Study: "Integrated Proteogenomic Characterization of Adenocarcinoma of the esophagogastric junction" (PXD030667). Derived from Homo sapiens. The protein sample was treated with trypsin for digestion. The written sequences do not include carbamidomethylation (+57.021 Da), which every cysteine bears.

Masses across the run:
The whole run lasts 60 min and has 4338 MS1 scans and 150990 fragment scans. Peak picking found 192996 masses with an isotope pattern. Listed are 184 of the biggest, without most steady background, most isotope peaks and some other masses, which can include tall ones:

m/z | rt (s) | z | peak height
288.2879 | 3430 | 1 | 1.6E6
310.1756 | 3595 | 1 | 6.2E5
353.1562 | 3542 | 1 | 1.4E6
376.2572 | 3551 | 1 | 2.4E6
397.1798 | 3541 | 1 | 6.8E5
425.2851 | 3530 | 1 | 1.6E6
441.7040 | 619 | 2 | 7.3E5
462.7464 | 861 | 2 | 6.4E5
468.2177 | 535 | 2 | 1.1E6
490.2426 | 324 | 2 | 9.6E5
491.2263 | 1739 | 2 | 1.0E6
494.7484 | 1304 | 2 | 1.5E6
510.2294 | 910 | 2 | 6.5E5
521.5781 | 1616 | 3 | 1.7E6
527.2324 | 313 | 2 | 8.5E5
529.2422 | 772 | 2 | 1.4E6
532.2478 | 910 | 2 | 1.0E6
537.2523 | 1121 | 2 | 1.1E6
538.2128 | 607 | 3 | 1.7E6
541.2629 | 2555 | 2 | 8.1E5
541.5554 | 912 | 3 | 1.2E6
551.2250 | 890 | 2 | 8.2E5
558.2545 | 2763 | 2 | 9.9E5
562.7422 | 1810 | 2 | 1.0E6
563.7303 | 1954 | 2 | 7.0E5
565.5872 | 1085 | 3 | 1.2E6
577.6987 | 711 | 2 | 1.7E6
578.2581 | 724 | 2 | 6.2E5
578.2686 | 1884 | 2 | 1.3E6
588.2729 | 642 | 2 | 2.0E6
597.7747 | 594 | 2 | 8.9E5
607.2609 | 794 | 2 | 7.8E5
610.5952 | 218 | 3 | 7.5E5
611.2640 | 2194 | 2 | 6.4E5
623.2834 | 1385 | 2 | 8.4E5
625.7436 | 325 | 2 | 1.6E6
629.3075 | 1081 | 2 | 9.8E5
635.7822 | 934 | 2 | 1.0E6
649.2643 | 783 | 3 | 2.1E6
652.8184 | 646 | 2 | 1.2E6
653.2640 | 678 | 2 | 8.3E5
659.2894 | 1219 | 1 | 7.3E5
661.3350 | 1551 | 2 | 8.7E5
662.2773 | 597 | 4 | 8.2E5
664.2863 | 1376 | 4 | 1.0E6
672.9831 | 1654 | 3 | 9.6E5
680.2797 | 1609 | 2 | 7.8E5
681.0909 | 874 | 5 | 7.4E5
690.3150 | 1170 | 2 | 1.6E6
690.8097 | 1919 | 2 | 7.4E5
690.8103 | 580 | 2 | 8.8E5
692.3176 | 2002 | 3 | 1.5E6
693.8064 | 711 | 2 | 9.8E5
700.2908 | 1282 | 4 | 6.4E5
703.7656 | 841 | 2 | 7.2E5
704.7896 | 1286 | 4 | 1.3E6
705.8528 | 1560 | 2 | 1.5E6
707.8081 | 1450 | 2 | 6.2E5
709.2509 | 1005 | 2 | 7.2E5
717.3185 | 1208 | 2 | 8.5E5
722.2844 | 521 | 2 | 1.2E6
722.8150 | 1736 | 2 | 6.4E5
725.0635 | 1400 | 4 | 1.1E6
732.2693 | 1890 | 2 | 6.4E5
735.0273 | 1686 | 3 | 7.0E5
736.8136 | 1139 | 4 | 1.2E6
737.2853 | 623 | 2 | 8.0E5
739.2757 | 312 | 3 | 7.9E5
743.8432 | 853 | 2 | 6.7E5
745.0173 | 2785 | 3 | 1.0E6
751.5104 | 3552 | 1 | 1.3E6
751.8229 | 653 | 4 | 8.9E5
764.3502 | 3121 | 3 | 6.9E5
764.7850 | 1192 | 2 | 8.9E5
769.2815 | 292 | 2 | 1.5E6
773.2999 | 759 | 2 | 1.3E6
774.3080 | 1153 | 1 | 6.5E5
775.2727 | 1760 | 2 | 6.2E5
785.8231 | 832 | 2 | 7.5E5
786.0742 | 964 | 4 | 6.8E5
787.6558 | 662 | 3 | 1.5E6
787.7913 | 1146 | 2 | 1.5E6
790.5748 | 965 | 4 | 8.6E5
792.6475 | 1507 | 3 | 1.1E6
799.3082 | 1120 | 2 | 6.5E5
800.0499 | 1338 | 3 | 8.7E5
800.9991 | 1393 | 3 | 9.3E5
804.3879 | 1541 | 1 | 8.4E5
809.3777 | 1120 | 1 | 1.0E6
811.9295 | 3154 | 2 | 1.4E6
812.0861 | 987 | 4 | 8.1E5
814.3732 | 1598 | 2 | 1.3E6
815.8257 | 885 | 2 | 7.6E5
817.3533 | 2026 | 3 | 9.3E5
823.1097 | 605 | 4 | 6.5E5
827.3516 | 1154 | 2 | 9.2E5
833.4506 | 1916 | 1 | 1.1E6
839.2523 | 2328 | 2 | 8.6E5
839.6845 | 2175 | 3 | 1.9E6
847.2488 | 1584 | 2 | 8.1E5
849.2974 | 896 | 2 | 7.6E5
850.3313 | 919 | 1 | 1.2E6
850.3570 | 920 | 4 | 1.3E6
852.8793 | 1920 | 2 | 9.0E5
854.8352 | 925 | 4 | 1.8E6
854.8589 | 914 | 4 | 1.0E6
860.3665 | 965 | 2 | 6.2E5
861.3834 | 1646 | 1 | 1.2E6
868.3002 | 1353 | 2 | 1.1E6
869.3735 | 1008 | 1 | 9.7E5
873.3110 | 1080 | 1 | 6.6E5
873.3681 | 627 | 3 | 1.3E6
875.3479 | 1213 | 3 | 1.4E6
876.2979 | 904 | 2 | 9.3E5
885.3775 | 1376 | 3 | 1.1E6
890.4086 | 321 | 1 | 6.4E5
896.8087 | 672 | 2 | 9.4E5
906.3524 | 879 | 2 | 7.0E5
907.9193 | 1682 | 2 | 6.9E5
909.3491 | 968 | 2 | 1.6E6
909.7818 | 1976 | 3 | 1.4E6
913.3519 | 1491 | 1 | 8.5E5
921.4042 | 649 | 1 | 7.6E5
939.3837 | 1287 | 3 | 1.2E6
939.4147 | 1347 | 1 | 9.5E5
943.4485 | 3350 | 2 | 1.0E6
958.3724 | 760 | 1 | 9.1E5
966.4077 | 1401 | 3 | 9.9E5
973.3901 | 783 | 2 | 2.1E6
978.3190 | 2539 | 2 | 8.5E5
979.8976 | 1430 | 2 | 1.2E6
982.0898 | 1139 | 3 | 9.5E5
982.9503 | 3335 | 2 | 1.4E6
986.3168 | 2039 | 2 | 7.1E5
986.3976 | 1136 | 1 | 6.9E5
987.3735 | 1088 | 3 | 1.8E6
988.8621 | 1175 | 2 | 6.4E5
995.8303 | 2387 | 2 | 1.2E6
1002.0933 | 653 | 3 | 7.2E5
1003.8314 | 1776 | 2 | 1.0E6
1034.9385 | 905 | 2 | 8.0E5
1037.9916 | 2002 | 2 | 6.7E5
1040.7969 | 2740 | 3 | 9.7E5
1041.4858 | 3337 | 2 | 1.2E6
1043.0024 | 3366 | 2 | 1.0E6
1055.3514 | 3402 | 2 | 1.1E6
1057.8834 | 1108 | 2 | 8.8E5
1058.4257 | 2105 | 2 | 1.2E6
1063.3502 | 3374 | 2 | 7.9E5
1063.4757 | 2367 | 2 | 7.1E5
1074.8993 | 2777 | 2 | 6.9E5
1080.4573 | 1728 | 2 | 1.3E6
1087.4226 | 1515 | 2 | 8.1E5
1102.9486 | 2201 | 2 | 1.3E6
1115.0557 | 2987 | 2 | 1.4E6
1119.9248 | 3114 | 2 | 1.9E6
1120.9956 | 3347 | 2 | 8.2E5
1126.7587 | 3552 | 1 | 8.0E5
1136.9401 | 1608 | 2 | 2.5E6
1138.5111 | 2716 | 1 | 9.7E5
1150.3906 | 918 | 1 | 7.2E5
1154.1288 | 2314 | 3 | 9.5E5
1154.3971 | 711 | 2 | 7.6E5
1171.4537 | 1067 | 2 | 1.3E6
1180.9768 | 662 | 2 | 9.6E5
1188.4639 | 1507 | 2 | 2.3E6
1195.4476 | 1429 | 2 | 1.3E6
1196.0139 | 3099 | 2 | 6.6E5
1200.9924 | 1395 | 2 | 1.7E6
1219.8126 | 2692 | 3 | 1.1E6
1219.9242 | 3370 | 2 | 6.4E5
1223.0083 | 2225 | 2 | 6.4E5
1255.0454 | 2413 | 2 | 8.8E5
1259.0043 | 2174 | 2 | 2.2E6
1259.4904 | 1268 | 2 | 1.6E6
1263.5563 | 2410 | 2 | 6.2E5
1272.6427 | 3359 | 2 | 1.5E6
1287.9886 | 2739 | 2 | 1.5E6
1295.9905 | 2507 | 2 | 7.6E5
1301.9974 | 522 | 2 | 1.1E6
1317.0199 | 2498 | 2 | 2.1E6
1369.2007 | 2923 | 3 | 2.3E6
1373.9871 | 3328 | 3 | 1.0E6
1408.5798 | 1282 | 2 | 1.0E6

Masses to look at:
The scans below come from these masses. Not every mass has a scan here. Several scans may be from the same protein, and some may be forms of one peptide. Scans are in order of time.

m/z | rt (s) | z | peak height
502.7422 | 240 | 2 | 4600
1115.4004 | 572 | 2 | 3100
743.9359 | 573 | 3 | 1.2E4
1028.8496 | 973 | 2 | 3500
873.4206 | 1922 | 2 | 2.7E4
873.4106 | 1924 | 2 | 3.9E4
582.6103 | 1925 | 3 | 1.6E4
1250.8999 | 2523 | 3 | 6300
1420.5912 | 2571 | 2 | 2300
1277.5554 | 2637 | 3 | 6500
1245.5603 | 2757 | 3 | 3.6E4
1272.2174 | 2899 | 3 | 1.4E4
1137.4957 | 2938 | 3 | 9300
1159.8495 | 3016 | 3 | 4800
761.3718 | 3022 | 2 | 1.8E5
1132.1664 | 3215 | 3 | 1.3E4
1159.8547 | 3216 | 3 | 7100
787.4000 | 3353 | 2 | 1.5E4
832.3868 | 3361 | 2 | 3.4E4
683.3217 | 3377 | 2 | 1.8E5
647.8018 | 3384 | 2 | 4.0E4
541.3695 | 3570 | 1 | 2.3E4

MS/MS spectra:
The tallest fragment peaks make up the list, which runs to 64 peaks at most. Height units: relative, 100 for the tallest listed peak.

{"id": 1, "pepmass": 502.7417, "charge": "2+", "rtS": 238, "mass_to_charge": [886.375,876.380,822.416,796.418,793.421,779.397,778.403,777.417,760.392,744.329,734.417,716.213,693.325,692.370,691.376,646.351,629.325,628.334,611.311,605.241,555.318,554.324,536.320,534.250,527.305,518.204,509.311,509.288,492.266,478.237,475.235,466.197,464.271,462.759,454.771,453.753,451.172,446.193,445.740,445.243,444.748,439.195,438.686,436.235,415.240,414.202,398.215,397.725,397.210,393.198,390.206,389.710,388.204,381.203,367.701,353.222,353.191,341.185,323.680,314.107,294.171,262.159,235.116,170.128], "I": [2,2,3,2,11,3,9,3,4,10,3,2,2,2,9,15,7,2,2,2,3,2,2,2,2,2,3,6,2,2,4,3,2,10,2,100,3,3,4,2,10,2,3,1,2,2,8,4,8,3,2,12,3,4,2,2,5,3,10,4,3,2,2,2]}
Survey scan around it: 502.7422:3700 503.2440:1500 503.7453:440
Identified fragments:
- 314.107: y2
- 323.680: y5-H3PO4²⁺
- 353.191: y3-H3PO4
- 397.210: y6-H3PO4²⁺
- 398.215: b3
- 451.172: y3
- 453.753: prec-H3PO4²⁺
- 509.288: y4-H3PO4
- 554.324: b4
- 646.351: y5-H3PO4
- 691.376: b5
- 744.329: y5
- 760.392: b6-H3PO4
- 793.421: y6-H3PO4
Best hit: LFHRHS(+79.97)K 99%
Source protein: Isoform 2 of cAMP-dependent protein kinase catalytic subunit beta (PRKACB, P22694-2)

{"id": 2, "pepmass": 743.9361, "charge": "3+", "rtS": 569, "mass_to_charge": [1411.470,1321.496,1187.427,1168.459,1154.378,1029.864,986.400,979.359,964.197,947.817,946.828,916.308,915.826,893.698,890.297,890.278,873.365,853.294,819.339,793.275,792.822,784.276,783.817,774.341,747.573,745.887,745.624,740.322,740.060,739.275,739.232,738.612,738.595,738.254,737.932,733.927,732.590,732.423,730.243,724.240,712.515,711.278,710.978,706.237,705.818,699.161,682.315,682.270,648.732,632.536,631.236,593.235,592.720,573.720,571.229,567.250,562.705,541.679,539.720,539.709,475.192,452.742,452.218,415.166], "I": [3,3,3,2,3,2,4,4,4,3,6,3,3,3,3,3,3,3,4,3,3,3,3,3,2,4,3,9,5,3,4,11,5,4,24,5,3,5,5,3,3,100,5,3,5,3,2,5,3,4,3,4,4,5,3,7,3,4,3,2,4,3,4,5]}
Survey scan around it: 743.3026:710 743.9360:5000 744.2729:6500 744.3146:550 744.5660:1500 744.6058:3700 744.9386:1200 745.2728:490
Identified fragments:
- 452.218: y4
- 567.250: y5
- 573.720: y10-H3PO4²⁺
- 631.236: y11-H3PO4²⁺
- 682.270: y6
- 706.237: b11²⁺
- 711.278: prec-H3PO4³⁺
- 737.932: prec-H2O³⁺
- 738.254: prec-NH3³⁺
- 738.595: prec-NH3³⁺ isotope
- 819.339: y7
- 915.826: y15²⁺
- 946.828: b16²⁺
- 979.359: b17-H3PO4²⁺
- 986.400: b8
- 1411.470: b11
Best hit: RQDNQNDDS(+79.97)EEHDDGGYR 99%
Source protein: tRNA:m(4)X modification enzyme TRM13 homolog (TRMT13, Q9NUP7)

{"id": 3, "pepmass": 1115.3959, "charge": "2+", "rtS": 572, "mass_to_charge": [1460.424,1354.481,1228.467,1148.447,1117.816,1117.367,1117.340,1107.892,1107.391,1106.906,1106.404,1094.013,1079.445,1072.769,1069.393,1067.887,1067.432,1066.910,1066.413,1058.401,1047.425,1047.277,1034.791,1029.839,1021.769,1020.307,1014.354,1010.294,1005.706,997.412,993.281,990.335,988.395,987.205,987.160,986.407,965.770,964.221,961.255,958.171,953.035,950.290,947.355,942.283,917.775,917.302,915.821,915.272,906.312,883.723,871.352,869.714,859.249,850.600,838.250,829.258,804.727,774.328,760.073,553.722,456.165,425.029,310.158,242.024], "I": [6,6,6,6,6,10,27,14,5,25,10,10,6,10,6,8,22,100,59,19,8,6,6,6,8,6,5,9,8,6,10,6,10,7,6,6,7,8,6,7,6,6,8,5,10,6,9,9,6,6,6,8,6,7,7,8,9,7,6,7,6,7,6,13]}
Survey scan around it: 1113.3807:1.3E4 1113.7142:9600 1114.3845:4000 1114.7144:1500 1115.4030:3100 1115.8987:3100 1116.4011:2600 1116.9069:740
Identified fragments:
- 871.352: b7
- 915.821: y15²⁺
- 986.407: b8
- 1066.413: prec-H3PO4²⁺
- 1066.910: prec-H3PO4²⁺ isotope
- 1106.404: prec-H2O²⁺
- 1106.906: prec-NH3²⁺
Best hit: RQDNQNDDS(+79.97)EEHDDGGYR 55% / RQDNQNDDSEEHDDGGY(+79.97)R 5%
The doubt is over which residue is modified.
Source protein: tRNA:m(4)X modification enzyme TRM13 homolog (TRMT13, Q9NUP7), if the peptide is right

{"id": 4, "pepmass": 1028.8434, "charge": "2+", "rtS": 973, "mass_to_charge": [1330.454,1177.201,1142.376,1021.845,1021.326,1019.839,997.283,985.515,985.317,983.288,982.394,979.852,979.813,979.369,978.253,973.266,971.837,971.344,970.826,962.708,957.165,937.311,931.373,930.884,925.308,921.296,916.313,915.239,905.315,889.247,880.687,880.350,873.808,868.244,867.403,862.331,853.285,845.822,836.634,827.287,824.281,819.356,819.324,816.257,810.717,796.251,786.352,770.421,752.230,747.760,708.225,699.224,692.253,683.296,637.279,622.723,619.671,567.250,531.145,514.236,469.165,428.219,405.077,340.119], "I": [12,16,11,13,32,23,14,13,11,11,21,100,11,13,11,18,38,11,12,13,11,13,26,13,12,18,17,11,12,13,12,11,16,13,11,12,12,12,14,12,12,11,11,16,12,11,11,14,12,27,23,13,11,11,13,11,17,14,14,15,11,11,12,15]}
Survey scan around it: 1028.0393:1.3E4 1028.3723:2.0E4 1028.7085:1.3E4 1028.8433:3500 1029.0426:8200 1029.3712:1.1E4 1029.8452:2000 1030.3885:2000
Identified fragments:
- 469.165: b4
- 567.250: y5
- 622.723: y10²⁺
- 796.251: b7-NH3
- 819.324: y7
- 979.852: prec-H3PO4²⁺
- 1019.839: prec-H2O²⁺
Best hit: (-17.03)-QDNQNDDS(+79.97)EEHDDGGYR 90%
Source protein: tRNA:m(4)X modification enzyme TRM13 homolog (TRMT13, Q9NUP7)

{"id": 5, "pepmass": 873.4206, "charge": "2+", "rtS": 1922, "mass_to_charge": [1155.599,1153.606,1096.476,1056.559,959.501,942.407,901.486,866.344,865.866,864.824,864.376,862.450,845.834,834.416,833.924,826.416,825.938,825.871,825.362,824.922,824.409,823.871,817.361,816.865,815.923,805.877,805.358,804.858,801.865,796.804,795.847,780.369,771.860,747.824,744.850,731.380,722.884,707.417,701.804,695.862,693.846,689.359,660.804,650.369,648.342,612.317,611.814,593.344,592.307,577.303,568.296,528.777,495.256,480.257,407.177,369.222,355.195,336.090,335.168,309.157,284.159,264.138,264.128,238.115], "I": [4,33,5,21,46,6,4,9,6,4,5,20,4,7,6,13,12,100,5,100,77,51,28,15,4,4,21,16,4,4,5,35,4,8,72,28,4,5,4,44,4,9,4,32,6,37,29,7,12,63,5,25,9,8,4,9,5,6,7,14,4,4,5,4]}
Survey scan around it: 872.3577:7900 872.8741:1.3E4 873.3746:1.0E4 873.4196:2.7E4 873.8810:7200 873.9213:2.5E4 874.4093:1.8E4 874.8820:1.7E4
Identified fragments:
- 355.195: b4
- 480.257: y9²⁺
- 495.256: b6-H3PO4
- 528.777: y10²⁺
- 568.296: y11-H2O²⁺
- 577.303: y11²⁺
- 592.307: b7-H3PO4
- 593.344: y5
- 611.814: y12-H3PO4²⁺
- 612.317: y12-H3PO4²⁺ isotope
- 650.369: y6
- 660.804: y12²⁺
- 689.359: b8-H3PO4
- 695.862: y14-H3PO4²⁺
- 731.380: y15-H3PO4²⁺
- 744.850: y14²⁺
- 771.860: y15-NH3²⁺
- 780.369: y15²⁺
- 862.450: y8
- 959.501: y9
- 1056.559: y10
- 1096.476: b11
- 1153.606: y11
Best hit: SVAPAS(+79.97)PPPPDGPLAHR 99%
Source protein: Protein FAM83E (FAM83E, Q2M2I3)

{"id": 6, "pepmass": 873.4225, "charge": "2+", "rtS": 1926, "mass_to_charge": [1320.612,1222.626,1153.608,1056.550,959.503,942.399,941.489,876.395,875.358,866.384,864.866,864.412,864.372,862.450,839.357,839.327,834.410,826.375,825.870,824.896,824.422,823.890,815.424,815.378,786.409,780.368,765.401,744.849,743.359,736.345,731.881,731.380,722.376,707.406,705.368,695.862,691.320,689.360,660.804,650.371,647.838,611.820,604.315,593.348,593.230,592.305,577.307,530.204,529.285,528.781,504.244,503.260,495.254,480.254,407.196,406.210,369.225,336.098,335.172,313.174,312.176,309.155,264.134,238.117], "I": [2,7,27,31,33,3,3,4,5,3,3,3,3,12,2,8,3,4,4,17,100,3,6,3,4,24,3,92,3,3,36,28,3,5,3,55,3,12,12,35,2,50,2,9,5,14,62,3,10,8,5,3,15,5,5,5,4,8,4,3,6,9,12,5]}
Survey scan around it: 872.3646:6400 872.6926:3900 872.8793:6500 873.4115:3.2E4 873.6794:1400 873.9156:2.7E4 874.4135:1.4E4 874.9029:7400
Same precursor as scan 5 and at about the same time. The peaks in common include that scan's y9²⁺, y10, y10²⁺, y11, y11²⁺, y12²⁺, y14²⁺ and y15²⁺.
Identified fragments:
- 312.176: y2
- 480.254: y9²⁺
- 495.254: b6-H3PO4
- 504.244: int(PPPPD)
- 528.781: y10²⁺
- 529.285: y10²⁺ isotope
- 577.307: y11²⁺
- 592.305: b7-H3PO4
- 593.230: b6
- 593.348: y5
- 611.820: y12-H3PO4²⁺
- 650.371: y6
- 660.804: y12²⁺
- 689.360: b8-H3PO4
- 695.862: y14-H3PO4²⁺
- 731.380: y15-H3PO4²⁺
- 731.881: y15-H3PO4²⁺ isotope
- 744.849: y14²⁺
- 765.401: y7
- 780.368: y15²⁺
- 786.409: b9-H3PO4
- 824.422: prec-H3PO4²⁺
- 862.450: y8
- 864.412: prec-H2O²⁺
- 866.384: b9-H2O
- 941.489: y9-H2O
- 959.503: y9
- 1056.550: y10
- 1153.608: y11
- 1222.626: y12-H3PO4
- 1320.612: y12
Best hit: SVAPAS(+79.97)PPPPDGPLAHR 99%
Source protein: Protein FAM83E (FAM83E, Q2M2I3)

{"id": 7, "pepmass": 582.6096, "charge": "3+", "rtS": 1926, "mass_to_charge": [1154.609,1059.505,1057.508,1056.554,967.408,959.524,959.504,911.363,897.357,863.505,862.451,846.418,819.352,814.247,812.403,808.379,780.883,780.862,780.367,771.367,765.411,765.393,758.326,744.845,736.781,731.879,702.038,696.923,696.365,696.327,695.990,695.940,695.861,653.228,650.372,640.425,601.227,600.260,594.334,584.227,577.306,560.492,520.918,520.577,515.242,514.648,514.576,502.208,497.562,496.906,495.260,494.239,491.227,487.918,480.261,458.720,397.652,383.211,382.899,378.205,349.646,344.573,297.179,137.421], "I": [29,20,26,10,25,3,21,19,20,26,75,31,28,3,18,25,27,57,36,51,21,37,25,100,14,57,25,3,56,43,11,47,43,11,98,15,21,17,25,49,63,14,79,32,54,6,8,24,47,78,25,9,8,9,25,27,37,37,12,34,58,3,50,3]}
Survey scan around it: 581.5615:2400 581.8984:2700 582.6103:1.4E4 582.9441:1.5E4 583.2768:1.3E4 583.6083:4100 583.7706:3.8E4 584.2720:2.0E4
The same neutral mass as scan 5, at another charge and at about the same time. The peaks in common include scan 5's y6, y8, y9, y9²⁺, y10, y11²⁺, y14²⁺ and y15²⁺.
Identified fragments:
- 297.179: y5²⁺
- 383.211: y3
- 480.261: y9²⁺
- 495.260: b6-H3PO4
- 496.906: y14³⁺
- 577.306: y11²⁺
- 650.372: y6
- 695.861: y14-H3PO4²⁺
- 696.327: y13²⁺
- 744.845: y14²⁺
- 765.393: y7
- 771.367: y15-H2O²⁺
- 780.367: y15²⁺
- 780.862: y15²⁺ isotope
- 862.451: y8
- 959.504: y9
- 1056.554: y10
Best hit: SVAPAS(+79.97)PPPPDGPLAHR 99%
Source protein: Protein FAM83E (FAM83E, Q2M2I3)

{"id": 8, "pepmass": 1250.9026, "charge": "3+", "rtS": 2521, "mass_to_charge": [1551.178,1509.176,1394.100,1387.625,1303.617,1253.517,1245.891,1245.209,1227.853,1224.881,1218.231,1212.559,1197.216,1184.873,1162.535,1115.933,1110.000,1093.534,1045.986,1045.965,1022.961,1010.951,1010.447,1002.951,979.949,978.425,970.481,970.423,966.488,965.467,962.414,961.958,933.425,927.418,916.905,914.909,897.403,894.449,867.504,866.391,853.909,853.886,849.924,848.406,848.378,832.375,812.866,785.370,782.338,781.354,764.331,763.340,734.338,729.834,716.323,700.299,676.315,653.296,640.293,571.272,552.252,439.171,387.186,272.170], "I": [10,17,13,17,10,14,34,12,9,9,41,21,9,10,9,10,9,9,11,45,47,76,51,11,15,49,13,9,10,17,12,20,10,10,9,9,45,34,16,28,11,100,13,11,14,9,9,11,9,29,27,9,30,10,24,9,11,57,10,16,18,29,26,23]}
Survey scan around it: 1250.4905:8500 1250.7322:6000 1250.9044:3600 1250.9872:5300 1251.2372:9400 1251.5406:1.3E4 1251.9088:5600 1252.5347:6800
Identified fragments:
- 272.170: y2
- 387.186: b3
- 439.171: y3
- 552.252: y4
- 571.272: b5
- 653.296: y5
- 716.323: b12²⁺
- 734.338: b6
- 763.340: y6-H2O
- 764.331: y6-NH3
- 781.354: y6
- 848.406: y16-H3PO4²⁺
- 853.886: y15²⁺
- 866.391: b15²⁺
- 867.504: y8-H3PO4
- 894.449: y7
- 897.403: y16²⁺
- 914.909: b16²⁺
- 965.467: y8
- 970.423: b17-H2O²⁺
- 978.425: b8
- 1010.447: y18²⁺
- 1010.951: y18²⁺ isotope
- 1022.961: b18²⁺
- 1045.965: y19²⁺
- 1093.534: y9
- 1110.000: y20²⁺
- 1218.231: prec-H3PO4³⁺
- 1245.209: prec-NH3³⁺
- 1509.176: y27²⁺
Best hit: EKEPSYPM(+15.99)PVQETQAPESPGENSEQALQTLS(+79.97)PR 99%
Source protein: Mitochondrial antiviral-signaling protein (MAVS, Q7Z434)

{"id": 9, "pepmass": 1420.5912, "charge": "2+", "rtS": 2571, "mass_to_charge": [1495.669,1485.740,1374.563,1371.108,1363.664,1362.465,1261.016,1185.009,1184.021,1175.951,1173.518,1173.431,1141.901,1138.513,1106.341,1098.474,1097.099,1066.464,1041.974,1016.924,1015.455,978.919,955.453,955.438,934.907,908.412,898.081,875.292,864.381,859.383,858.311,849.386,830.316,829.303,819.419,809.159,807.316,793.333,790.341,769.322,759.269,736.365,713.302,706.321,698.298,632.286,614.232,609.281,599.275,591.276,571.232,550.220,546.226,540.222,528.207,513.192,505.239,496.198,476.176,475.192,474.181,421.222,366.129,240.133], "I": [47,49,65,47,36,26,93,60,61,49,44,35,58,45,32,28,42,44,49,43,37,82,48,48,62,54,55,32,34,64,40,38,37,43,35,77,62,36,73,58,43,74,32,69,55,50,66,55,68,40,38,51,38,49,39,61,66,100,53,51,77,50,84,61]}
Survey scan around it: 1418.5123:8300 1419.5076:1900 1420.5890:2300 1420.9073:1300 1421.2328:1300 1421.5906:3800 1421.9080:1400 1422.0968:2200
Identified fragments:
- 474.181: b4
- 505.239: y4
- 571.232: b5
- 713.302: b7
- 759.269: y6
- 793.333: b8-NH3
- 1015.455: y21-H3PO4²⁺
- 1184.021: y24²⁺
Best hit: NEETPAAPTPAGATGGSSAWLDSS(+79.97)SENR 30% / NEETPAAPTPAGATGGSSAWLDSSS(+79.97)ENR 15% / NEETPAAPTPAGATGGSSAWLDS(+79.97)SSENR 15%
The doubt is over which residue is modified.
Source protein: Mitochondrial antiviral-signaling protein (MAVS, Q7Z434), if the peptide is right

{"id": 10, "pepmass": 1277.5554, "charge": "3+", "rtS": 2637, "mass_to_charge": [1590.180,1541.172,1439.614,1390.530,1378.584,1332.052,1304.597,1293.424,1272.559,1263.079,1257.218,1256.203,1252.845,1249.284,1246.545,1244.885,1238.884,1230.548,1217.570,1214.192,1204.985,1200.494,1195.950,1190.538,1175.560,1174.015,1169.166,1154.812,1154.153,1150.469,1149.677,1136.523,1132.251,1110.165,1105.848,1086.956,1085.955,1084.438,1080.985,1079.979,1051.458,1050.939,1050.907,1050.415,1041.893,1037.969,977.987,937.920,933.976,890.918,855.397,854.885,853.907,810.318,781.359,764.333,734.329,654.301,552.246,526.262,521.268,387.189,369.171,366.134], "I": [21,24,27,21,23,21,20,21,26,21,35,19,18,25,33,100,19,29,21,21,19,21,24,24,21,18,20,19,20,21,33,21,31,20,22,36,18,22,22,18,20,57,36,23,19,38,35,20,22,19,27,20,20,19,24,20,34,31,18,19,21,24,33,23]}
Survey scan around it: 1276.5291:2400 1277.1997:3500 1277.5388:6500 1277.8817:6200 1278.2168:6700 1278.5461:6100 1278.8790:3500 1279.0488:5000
Identified fragments:
- 369.171: b3-H2O
- 387.189: b3
- 552.246: y4
- 734.329: b6
- 764.333: y6-NH3
- 781.359: y6
- 853.907: y15²⁺
- 1085.955: y19²⁺
- 1200.494: y21²⁺
- 1244.885: prec-H3PO4³⁺
- 1378.584: y24²⁺
Best hit: EKEPSYPM(+15.99)PVQETQAPES(+79.97)PGENSEQALQTLS(+79.97)PR 45% / EKEPSYPM(+15.99)PVQETQAPESPGENS(+79.97)EQALQTLS(+79.97)PR 35%
The doubt is over which residue is modified.
Source protein: Mitochondrial antiviral-signaling protein (MAVS, Q7Z434), if the peptide is right

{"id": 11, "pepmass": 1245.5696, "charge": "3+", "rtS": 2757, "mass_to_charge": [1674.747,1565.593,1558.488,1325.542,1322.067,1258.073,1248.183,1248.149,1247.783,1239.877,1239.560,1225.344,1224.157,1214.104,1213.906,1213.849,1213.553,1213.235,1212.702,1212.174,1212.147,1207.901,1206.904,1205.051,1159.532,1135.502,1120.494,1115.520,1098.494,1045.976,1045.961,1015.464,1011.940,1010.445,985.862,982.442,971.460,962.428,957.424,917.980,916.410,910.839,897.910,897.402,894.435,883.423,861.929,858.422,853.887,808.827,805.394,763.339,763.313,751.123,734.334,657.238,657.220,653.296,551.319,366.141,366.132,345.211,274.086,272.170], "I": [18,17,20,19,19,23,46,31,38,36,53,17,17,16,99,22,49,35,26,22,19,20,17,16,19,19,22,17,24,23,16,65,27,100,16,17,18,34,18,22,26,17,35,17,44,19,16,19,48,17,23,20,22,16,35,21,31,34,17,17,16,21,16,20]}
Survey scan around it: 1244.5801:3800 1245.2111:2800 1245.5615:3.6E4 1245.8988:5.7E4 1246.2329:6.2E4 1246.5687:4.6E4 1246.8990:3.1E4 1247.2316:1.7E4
Against scan 8, this peptide measures about 16.00 Da lighter. Recurring here: that scan's b6, y2, y5, y7, y15²⁺, y16²⁺, y18²⁺ and y19²⁺. Shifted by that mass: scan 8's b8 to 962.428.
Identified fragments:
- 272.170: y2
- 653.296: y5
- 734.334: b6
- 763.339: y6-H2O
- 853.887: y15²⁺
- 894.435: y7
- 897.402: y16²⁺
- 897.910: b16-H2O²⁺
- 962.428: b8
- 971.460: b17²⁺
- 1010.445: y18²⁺
- 1045.976: y19²⁺
- 1205.051: b22-NH3²⁺
- 1213.553: b22²⁺
- 1239.560: prec-H2O³⁺
- 1239.877: prec-NH3³⁺
- 1674.747: y30²⁺
Best hit: EKEPSYPMPVQETQAPESPGENSEQALQTLS(+79.97)PR 75% / EKEPSYPMPVQETQAPESPGENSEQALQT(+79.97)LSPR 10%
The doubt is over which residue is modified.
Source protein: Mitochondrial antiviral-signaling protein (MAVS, Q7Z434)

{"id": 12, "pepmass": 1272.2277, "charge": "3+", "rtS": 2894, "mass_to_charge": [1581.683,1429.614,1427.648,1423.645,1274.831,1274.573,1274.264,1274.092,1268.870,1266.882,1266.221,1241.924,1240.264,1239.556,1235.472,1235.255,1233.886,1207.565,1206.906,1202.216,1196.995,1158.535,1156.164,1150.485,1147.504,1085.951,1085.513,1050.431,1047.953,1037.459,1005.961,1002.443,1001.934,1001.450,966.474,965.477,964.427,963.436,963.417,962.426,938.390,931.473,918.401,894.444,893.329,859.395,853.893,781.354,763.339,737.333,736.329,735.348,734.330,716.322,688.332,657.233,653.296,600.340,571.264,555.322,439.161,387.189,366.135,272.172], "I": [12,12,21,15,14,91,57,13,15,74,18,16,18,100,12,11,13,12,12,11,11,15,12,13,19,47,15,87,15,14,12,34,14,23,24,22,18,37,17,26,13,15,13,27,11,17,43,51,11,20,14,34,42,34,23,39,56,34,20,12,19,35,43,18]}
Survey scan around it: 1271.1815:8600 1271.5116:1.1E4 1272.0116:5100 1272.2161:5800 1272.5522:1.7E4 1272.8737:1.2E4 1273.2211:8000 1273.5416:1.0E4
Against scan 8, this peptide measures about 63.98 Da heavier. Recurring here: scan 8's b6, y2, y3, y5, y6, y7, y8 and y15²⁺.
Identified fragments:
- 272.172: y2
- 387.189: b3
- 439.161: y3
- 555.322: y5-H3PO4
- 571.264: b5
- 653.296: y5
- 716.322: b6-H2O
- 734.330: b6
- 763.339: y6-H2O
- 781.354: y6
- 853.893: y15²⁺
- 894.444: y7
- 962.426: b8
- 965.477: y8
- 966.474: y8 isotope
- 1001.450: y18-H3PO4²⁺
- 1005.961: b18-H3PO4²⁺
- 1050.431: y18²⁺
- 1085.951: y19²⁺
- 1147.504: b21-H3PO4²⁺
- 1158.535: b10
- 1239.556: prec-H3PO4³⁺
- 1266.221: prec-H2O³⁺
- 1423.645: y12
- 1581.683: b28²⁺
Best hit: EKEPSYPMPVQETQAPES(+79.97)PGENSEQALQTLS(+79.97)PR 85%
Source protein: Mitochondrial antiviral-signaling protein (MAVS, Q7Z434)

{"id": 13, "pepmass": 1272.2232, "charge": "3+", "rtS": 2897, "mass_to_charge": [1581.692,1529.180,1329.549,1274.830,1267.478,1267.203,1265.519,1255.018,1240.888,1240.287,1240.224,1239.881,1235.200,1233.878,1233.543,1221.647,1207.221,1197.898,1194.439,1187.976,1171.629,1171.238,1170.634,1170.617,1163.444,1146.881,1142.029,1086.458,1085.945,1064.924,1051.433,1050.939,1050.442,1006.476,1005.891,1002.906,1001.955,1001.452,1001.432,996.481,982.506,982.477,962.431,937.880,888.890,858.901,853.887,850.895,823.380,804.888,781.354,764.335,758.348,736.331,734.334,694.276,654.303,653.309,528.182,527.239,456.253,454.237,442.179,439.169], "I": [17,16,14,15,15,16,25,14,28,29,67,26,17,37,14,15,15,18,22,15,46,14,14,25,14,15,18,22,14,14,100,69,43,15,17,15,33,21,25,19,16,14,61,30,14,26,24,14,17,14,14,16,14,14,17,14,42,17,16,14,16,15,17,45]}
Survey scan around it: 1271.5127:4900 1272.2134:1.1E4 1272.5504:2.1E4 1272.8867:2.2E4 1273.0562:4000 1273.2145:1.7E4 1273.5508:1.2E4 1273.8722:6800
Same precursor as scan 12 and at about the same time. Recurring here: scan 12's b8, b28²⁺, y3, y5, y6, y15²⁺, y18²⁺ and y19²⁺.
Identified fragments:
- 439.169: y3
- 653.309: y5
- 734.334: b6
- 764.335: y6-NH3
- 781.354: y6
- 804.888: y15-H3PO4²⁺
- 853.887: y15²⁺
- 962.431: b8
- 1001.452: y18-H3PO4²⁺
- 1001.955: y18-H3PO4²⁺ isotope
- 1050.442: y18²⁺
- 1050.939: y18²⁺ isotope
- 1051.433: y18²⁺ 2nd isotope
- 1085.945: y19²⁺
- 1187.976: b21-NH3²⁺
- 1581.692: b28²⁺
Best hit: EKEPSYPMPVQETQAPES(+79.97)PGENSEQALQTLS(+79.97)PR 80% / EKEPSYPMPVQETQAPESPGENS(+79.97)EQALQTLS(+79.97)PR 10%
The doubt is over which residue is modified.
Source protein: Mitochondrial antiviral-signaling protein (MAVS, Q7Z434)

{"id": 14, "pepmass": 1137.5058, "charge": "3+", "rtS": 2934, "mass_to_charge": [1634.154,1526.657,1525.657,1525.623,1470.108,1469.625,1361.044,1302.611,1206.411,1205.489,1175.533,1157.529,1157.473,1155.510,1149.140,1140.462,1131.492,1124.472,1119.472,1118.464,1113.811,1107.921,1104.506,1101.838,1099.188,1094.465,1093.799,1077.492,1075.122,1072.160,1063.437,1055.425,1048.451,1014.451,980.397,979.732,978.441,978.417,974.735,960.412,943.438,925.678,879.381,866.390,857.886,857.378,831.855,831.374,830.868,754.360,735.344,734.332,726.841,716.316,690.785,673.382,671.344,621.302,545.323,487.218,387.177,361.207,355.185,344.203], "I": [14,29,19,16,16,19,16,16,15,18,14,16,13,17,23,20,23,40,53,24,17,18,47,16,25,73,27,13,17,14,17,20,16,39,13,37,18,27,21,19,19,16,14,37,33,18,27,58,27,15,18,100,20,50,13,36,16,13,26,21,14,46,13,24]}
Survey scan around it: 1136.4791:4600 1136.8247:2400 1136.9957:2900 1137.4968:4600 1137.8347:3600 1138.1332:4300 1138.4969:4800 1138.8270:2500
Relative to scan 8, the neutral mass is about 340.19 Da lighter. Shared peaks include scan 8's b3, b6, b8, b12²⁺ and b15²⁺.
Identified fragments:
- 361.207: y3
- 387.177: b3
- 545.323: y5
- 673.382: y6
- 716.316: b12²⁺
- 734.332: b6
- 830.868: b14²⁺
- 831.374: b7
- 857.378: b15-H2O²⁺
- 857.886: b15-NH3²⁺
- 866.390: b15²⁺
- 960.412: b8-H2O
- 978.417: b8
- 1131.492: prec-H2O³⁺
- 1155.510: b21-H3PO4²⁺
- 1157.529: b10-NH3
- 1302.611: b11
- 1361.044: b24-NH3²⁺
- 1525.657: b27²⁺
Best hit: EKEPSYPM(+15.99)PVQETQAPES(+79.97)PGENSEQALQTL 85% / EKEPSYPM(+15.99)PVQETQAPESPGENS(+79.97)EQALQTL 5%
The doubt is over which residue is modified.
Source protein: Mitochondrial antiviral-signaling protein (MAVS, Q7Z434)

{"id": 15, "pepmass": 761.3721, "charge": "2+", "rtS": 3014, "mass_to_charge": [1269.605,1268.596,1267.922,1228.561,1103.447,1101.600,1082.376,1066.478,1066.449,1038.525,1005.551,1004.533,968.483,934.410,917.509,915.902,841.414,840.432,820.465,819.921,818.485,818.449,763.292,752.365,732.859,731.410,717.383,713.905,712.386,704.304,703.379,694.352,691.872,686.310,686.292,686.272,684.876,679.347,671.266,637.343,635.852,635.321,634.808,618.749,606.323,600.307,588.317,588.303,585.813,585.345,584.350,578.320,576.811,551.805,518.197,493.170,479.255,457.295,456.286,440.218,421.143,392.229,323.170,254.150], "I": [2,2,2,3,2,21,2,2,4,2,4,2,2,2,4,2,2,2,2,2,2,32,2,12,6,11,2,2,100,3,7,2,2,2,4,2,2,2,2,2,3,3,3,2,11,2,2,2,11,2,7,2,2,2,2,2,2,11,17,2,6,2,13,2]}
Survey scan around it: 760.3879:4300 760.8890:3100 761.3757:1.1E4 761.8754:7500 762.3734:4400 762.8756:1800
Identified fragments:
- 254.150: b3
- 323.170: b4-H3PO4
- 421.143: b4
- 456.286: y4
- 518.197: b5
- 584.350: y5
- 585.813: y11-H3PO4²⁺
- 606.323: b7-H3PO4
- 634.808: y11²⁺
- 686.292: b7-H2O
- 704.304: b7
- 712.386: prec-H3PO4²⁺
- 731.410: y6
- 732.859: y13²⁺
- 752.365: prec-H2O²⁺
- 818.449: y7
- 840.432: b9-H3PO4
- 917.509: y8
- 968.483: b10-H3PO4
- 1004.533: y9
- 1066.449: b10
- 1101.600: y10
- 1268.596: y11
- 1269.605: y11 isotope
Best hit: GPVS(+79.97)PSVSFQPLAR 99%
Source protein: Mitochondrial antiviral-signaling protein (MAVS, Q7Z434)

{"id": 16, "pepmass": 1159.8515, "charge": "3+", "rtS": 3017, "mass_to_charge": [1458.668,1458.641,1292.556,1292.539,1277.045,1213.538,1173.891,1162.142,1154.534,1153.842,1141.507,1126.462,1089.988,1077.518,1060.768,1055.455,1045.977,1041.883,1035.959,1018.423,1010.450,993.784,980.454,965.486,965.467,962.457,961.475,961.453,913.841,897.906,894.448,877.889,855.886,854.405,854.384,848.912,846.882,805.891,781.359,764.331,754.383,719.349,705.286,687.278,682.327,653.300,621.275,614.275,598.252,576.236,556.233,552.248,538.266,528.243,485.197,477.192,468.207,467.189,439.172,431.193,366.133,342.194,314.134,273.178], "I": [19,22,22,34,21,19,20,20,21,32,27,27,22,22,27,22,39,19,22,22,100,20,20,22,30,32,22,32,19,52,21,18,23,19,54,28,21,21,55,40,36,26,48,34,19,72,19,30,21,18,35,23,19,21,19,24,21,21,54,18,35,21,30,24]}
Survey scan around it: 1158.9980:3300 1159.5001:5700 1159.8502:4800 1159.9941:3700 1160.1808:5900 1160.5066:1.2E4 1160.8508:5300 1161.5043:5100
Relative to scan 12, this peptide measures about 337.13 Da lighter. The peaks in common include that scan's y3, y5, y6, y7 and y8.
Identified fragments:
- 314.134: b3
- 342.194: y6-H3PO4²⁺
- 439.172: y3
- 468.207: int(PESPG)
- 477.192: b4
- 485.197: int(PGENS)
- 538.266: y9-H2O²⁺
- 552.248: y4
- 556.233: b5-H2O
- 653.300: y5
- 687.278: b6-H2O
- 705.286: b6
- 764.331: y6-NH3
- 781.359: y6
- 894.448: y7
- 961.475: y18-H3PO4²⁺
- 965.486: y8
- 1010.450: y18²⁺
- 1045.977: y19²⁺
- 1141.507: b10-NH3
- 1153.842: prec-H2O³⁺
- 1458.668: b13
Best hit: EPSYPMPVQETQAPESPGENSEQALQTLS(+79.97)PR 90%
Source protein: Mitochondrial antiviral-signaling protein (MAVS, Q7Z434)

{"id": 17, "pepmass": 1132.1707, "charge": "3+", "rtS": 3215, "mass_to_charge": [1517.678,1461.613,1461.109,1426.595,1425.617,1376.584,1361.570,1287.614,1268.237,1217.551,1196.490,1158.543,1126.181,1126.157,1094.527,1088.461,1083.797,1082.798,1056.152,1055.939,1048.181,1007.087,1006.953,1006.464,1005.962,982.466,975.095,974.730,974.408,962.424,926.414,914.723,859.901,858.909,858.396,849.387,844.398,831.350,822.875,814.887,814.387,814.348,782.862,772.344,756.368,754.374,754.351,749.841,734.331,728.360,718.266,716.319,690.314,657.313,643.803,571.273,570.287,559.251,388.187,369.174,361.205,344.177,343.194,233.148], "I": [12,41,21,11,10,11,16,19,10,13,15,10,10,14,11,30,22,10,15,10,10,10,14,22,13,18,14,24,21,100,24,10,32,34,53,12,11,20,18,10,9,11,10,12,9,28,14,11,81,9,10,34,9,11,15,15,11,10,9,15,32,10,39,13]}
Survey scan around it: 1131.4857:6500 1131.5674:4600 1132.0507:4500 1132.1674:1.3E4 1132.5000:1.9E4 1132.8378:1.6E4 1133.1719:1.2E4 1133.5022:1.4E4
Identified fragments:
- 233.148: y2
- 343.194: y3-H2O
- 344.177: y3-NH3
- 361.205: y3
- 369.174: b3-H2O
- 571.273: b5
- 643.803: b11²⁺
- 716.319: b6-H2O
- 734.331: b6
- 749.841: b13-H2O²⁺
- 814.348: b7-NH3
- 822.875: b14²⁺
- 849.387: b15-H2O²⁺
- 858.396: b15²⁺
- 962.424: b8
- 1005.962: b18-H3PO4²⁺
- 1006.464: b18-H3PO4²⁺ isotope
- 1126.181: prec-H2O³⁺
- 1158.543: b10
- 1196.490: b21²⁺
- 1361.570: b24²⁺
- 1376.584: b25-H3PO4²⁺
- 1461.109: b26²⁺
- 1461.613: b26²⁺ isotope
Best hit: EKEPSYPMPVQETQAPES(+79.97)PGENSEQALQTL 50% / EKEPSYPMPVQETQAPESPGENS(+79.97)EQALQTL 35%
The doubt is over which residue is modified.
Source protein: Mitochondrial antiviral-signaling protein (MAVS, Q7Z434)

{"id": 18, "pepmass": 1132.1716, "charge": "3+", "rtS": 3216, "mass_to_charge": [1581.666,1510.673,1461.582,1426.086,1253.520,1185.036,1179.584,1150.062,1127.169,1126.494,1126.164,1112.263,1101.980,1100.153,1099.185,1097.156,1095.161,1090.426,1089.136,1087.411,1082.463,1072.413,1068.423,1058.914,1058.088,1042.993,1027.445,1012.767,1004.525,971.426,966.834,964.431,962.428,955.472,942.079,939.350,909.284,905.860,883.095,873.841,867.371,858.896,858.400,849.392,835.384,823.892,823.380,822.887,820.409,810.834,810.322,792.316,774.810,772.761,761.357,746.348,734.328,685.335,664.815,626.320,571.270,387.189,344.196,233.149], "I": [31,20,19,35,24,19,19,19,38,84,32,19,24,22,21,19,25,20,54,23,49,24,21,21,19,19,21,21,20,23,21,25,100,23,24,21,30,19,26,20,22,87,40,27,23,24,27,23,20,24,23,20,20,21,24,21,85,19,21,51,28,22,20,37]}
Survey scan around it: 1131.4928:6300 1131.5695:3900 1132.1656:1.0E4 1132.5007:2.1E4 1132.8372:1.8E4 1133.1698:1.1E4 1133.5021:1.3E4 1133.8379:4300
Compared with scan 14, this peptide measures about 16.00 Da lighter. Recurring here: scan 14's b6. Moved by the same mass, divided by the ion's charge: that scan's b8 to 962.428, b15²⁺ to 858.400.
Identified fragments:
- 233.149: y2
- 387.189: b3
- 571.270: b5
- 734.328: b6
- 822.887: b14²⁺
- 849.392: b15-H2O²⁺
- 858.400: b15²⁺
- 962.428: b8
- 1126.164: prec-H2O³⁺
- 1126.494: prec-NH3³⁺
- 1253.520: b22²⁺
- 1581.666: b28²⁺
Best hit: EKEPSYPMPVQETQAPES(+79.97)PGENSEQALQTL 70% / EKEPSYPMPVQETQAPESPGENS(+79.97)EQALQTL 10%
The doubt is over which residue is modified.
Source protein: Mitochondrial antiviral-signaling protein (MAVS, Q7Z434), if the peptide is right

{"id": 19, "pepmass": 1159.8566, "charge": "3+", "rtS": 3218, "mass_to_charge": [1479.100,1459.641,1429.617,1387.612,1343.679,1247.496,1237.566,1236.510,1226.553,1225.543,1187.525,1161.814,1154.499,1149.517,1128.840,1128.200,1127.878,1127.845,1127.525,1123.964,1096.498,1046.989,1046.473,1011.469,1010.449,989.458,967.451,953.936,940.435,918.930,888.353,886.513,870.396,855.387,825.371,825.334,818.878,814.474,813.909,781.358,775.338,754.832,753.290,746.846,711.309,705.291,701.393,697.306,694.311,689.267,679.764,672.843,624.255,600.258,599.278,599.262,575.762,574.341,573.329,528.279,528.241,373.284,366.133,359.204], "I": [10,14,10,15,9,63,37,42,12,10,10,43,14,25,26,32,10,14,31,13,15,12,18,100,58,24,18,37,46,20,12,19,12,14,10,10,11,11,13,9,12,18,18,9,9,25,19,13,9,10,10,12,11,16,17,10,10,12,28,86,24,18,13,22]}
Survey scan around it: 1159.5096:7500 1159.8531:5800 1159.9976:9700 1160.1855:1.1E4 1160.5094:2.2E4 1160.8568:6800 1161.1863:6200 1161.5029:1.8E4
Identified fragments:
- 359.204: y3
- 573.329: y5
- 701.393: y6
- 705.291: b6
- 813.909: y15²⁺
- 814.474: y7
- 1010.449: y18²⁺
- 1011.469: b9-H2O
- 1343.679: y12
- 1387.612: b12
Best hit: EPSYPMPVQETQAPES(+79.97)PGENSEQALQTLSPR 85%
Source protein: Mitochondrial antiviral-signaling protein (MAVS, Q7Z434)

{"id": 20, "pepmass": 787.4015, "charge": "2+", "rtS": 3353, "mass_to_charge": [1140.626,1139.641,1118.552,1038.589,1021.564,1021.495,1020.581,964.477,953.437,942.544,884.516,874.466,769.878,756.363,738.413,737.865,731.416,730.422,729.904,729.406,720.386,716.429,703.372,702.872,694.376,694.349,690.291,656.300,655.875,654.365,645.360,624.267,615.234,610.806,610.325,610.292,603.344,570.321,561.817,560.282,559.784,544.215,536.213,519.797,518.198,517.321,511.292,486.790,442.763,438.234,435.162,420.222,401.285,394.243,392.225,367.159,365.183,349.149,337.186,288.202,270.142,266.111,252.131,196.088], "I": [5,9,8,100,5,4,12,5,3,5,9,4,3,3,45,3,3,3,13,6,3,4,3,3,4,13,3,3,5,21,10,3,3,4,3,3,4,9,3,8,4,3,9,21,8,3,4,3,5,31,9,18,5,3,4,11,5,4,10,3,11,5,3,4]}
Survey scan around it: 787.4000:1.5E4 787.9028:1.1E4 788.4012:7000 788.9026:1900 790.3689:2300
Identified fragments:
- 252.131: int(PGP)
- 270.142: int(PAT)
- 288.202: y2
- 337.186: b4-H3PO4
- 401.285: y3
- 435.162: b4
- 438.234: b5-H3PO4
- 442.763: y8²⁺
- 511.292: y10-NH3²⁺
- 518.198: b5-H2O
- 519.797: y10²⁺
- 536.213: b5
- 561.817: y11-NH3²⁺
- 570.321: y11²⁺
- 603.344: y5
- 645.360: y13-H2O²⁺
- 654.365: y13²⁺
- 690.291: b7
- 716.429: y6
- 737.865: y14²⁺
- 738.413: prec-H3PO4²⁺
- 884.516: y8
- 953.437: b10-H2O
- 1020.581: y10-H2O
- 1021.564: y10-NH3
- 1038.589: y10
- 1139.641: y11
Best hit: VS(+79.97)PATPGPALSDILR 99%
Source protein: Protein FAM83E (FAM83E, Q2M2I3)

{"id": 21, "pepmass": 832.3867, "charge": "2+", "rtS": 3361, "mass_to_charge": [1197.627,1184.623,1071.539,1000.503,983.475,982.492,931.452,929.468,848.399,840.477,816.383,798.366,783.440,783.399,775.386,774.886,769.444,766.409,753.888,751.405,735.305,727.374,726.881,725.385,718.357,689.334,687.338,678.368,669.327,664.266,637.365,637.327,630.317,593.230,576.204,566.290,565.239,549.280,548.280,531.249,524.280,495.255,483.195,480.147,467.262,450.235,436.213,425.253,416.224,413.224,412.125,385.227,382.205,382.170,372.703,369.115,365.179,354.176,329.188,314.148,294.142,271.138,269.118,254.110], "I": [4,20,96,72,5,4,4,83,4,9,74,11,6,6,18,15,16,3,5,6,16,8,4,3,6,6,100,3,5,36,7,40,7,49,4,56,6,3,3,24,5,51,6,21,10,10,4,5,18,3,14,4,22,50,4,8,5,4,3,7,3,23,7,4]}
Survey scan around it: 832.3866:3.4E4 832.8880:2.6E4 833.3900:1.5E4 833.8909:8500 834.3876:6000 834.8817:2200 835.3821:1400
Identified fragments:
- 254.110: b3-H3PO4
- 329.188: y3
- 382.170: b4-H3PO4
- 416.224: y4
- 480.147: b4
- 495.255: b5-H3PO4
- 531.249: y5
- 565.239: a5
- 566.290: b6-H3PO4
- 576.204: b5-NH3
- 593.230: b5
- 630.317: y6
- 637.327: b7-H3PO4
- 664.266: b6
- 669.327: y7-H2O
- 687.338: y7
- 735.305: b7
- 783.399: prec-H3PO4²⁺
- 798.366: y8-H2O
- 816.383: y8
- 929.468: y9
- 982.492: y10-H2O
- 983.475: y10-NH3
- 1000.503: y10
- 1071.539: y11
- 1184.623: y12
Best hit: (+42.01)-AAS(+79.97)QLAALEGVDSGPR 99%
Source protein: Protein FAM83E (FAM83E, Q2M2I3)

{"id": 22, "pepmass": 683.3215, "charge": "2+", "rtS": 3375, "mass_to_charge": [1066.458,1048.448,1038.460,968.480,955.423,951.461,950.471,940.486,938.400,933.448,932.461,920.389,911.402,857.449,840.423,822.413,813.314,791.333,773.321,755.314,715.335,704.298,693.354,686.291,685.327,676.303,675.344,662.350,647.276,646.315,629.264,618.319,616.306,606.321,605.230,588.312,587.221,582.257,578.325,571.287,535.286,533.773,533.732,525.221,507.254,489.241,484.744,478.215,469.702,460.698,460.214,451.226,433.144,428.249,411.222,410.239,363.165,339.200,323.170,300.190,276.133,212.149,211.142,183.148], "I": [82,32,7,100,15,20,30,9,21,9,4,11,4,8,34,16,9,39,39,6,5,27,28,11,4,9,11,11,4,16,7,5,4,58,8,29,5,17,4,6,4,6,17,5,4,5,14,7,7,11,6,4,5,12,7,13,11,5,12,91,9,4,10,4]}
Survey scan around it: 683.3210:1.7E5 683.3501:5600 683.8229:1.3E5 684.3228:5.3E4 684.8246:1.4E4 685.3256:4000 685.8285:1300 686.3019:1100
Compared with scan 15, the neutral mass is about 156.10 Da lighter. Shared peaks include scan 15's b7 and b10. Moved by the same mass: that scan's y4 to 300.190 (y3 here), y5 to 428.249 (y4 here), y7 to 662.350 (y6 here).
Identified fragments:
- 183.148: int(PL-CO)
- 211.142: int(PL)
- 276.133: int(FQ)
- 300.190: y3
- 323.170: b4-H3PO4
- 339.200: int(QPL)
- 363.165: int(SFQ)
- 410.239: y4-H2O
- 411.222: y4-NH3
- 428.249: y4
- 460.214: int(SFQP)
- 507.254: b6-H3PO4
- 587.221: b6-H2O
- 605.230: b6
- 606.321: b7-H3PO4
- 646.315: int(PSVSFQ)
- 647.276: int(PVS(+79.97)PSV)
- 662.350: y6
- 676.303: a7
- 686.291: b7-H2O
- 693.354: b8-H3PO4
- 704.298: b7
- 773.321: b8-H2O
- 791.333: b8
- 840.423: b9-H3PO4
- 920.389: b9-H2O
- 938.400: b9
- 968.480: b10-H3PO4
- 1038.460: a10
- 1048.448: b10-H2O
- 1066.458: b10
Best hit: GPVS(+79.97)PSVSFQPLA 95%
Source protein: Mitochondrial antiviral-signaling protein (MAVS, Q7Z434)

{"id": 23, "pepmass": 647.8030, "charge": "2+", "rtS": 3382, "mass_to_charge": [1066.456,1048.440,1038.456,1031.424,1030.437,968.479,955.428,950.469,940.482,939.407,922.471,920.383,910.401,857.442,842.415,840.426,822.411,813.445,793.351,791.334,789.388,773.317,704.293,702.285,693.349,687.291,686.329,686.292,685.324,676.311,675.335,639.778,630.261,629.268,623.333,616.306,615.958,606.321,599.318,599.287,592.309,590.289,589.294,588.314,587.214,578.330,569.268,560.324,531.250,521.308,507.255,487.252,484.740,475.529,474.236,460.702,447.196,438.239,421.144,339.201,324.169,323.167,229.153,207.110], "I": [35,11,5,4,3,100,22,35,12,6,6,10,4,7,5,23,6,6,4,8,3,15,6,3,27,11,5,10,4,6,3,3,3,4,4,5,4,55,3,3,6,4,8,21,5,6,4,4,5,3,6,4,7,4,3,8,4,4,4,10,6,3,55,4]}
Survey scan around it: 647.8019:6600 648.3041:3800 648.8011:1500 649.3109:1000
Relative to scan 22, the neutral mass is about 71.04 Da lighter. The peaks in common include that scan's b7, b8 and b10. Shifted by that mass: scan 22's y3 to 229.153 (y2 here).
Identified fragments:
- 229.153: y2
- 323.167: b4-H3PO4
- 339.201: y3-H2O
- 421.144: b4
- 487.252: y4-NH3
- 507.255: b6-H3PO4
- 587.214: b6-H2O
- 606.321: b7-H3PO4
- 686.292: b7-H2O
- 693.349: b8-H3PO4
- 704.293: b7
- 773.317: b8-H2O
- 791.334: b8
- 840.426: b9-H3PO4
- 857.442: y8-NH3
- 920.383: b9-H2O
- 968.479: b10-H3PO4
- 1038.456: a10
- 1048.440: b10-H2O
- 1066.456: b10
Best hit: GPVS(+79.97)PSVSFQPL 95%
Source protein: Mitochondrial antiviral-signaling protein (MAVS, Q7Z434)

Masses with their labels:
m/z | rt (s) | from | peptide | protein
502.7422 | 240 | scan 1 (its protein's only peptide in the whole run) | LFHRHS(+79.97)K | PRKACB (rests on one peptide)
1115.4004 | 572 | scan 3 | RQDNQNDDS(+79.97)EEHDDGGYR (uncertain) | TRMT13, if the peptide is right
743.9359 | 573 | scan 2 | RQDNQNDDS(+79.97)EEHDDGGYR | TRMT13
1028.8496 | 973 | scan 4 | (-17.03)-QDNQNDDS(+79.97)EEHDDGGYR | TRMT13
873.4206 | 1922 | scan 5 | SVAPAS(+79.97)PPPPDGPLAHR | FAM83E
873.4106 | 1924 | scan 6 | SVAPAS(+79.97)PPPPDGPLAHR | FAM83E
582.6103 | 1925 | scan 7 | SVAPAS(+79.97)PPPPDGPLAHR | FAM83E
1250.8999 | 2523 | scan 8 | EKEPSYPM(+15.99)PVQETQAPESPGENSEQALQTLS(+79.97)PR | MAVS
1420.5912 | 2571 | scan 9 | NEETPAAPTPAGATGGSSAWLDSS(+79.97)SENR (only a guess) | MAVS, if the peptide is right
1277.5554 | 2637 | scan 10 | EKEPSYPM(+15.99)PVQETQAPES(+79.97)PGENSEQALQTLS(+79.97)PR (only a guess) | MAVS, if the peptide is right
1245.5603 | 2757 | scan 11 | EKEPSYPMPVQETQAPESPGENSEQALQTLS(+79.97)PR (site uncertain) | MAVS
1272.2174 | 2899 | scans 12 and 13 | EKEPSYPMPVQETQAPES(+79.97)PGENSEQALQTLS(+79.97)PR | MAVS
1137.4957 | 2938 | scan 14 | EKEPSYPM(+15.99)PVQETQAPES(+79.97)PGENSEQALQTL (site uncertain) | MAVS
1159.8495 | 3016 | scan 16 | EPSYPMPVQETQAPESPGENSEQALQTLS(+79.97)PR | MAVS
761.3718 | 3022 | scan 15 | GPVS(+79.97)PSVSFQPLAR | MAVS
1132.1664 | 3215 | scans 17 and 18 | EKEPSYPMPVQETQAPES(+79.97)PGENSEQALQTL (uncertain) | MAVS, if the peptide is right
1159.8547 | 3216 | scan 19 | EPSYPMPVQETQAPES(+79.97)PGENSEQALQTLSPR | MAVS
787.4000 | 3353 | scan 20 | VS(+79.97)PATPGPALSDILR | FAM83E
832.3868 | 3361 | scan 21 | (+42.01)-AAS(+79.97)QLAALEGVDSGPR | FAM83E
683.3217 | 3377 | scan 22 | GPVS(+79.97)PSVSFQPLA | MAVS
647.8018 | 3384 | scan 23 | GPVS(+79.97)PSVSFQPL | MAVS
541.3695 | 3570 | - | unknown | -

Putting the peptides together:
- Scans 2 and 4: 2 peptides of tRNA:m(4)X modification enzyme TRM13 homolog (TRMT13, Q9NUP7). These scans cover residues 389-406 of its 481 residues. Scan 3 may belong here too.
- Scans 5, 6, 7, 20 and 21: 3 peptides of Protein FAM83E (FAM83E, Q2M2I3). These scans cover residues 2-17, 319-335 and 341-355 of its 478 residues.
- Scans 8, 11, 12, 13, 14, 15, 16, 17, 19, 22 and 23: 6 peptides of Mitochondrial antiviral-signaling protein (MAVS, Q7Z434). These scans cover residues 135-167 and 219-232 of its 540 residues. Scans 9, 10 and 18 may belong here too.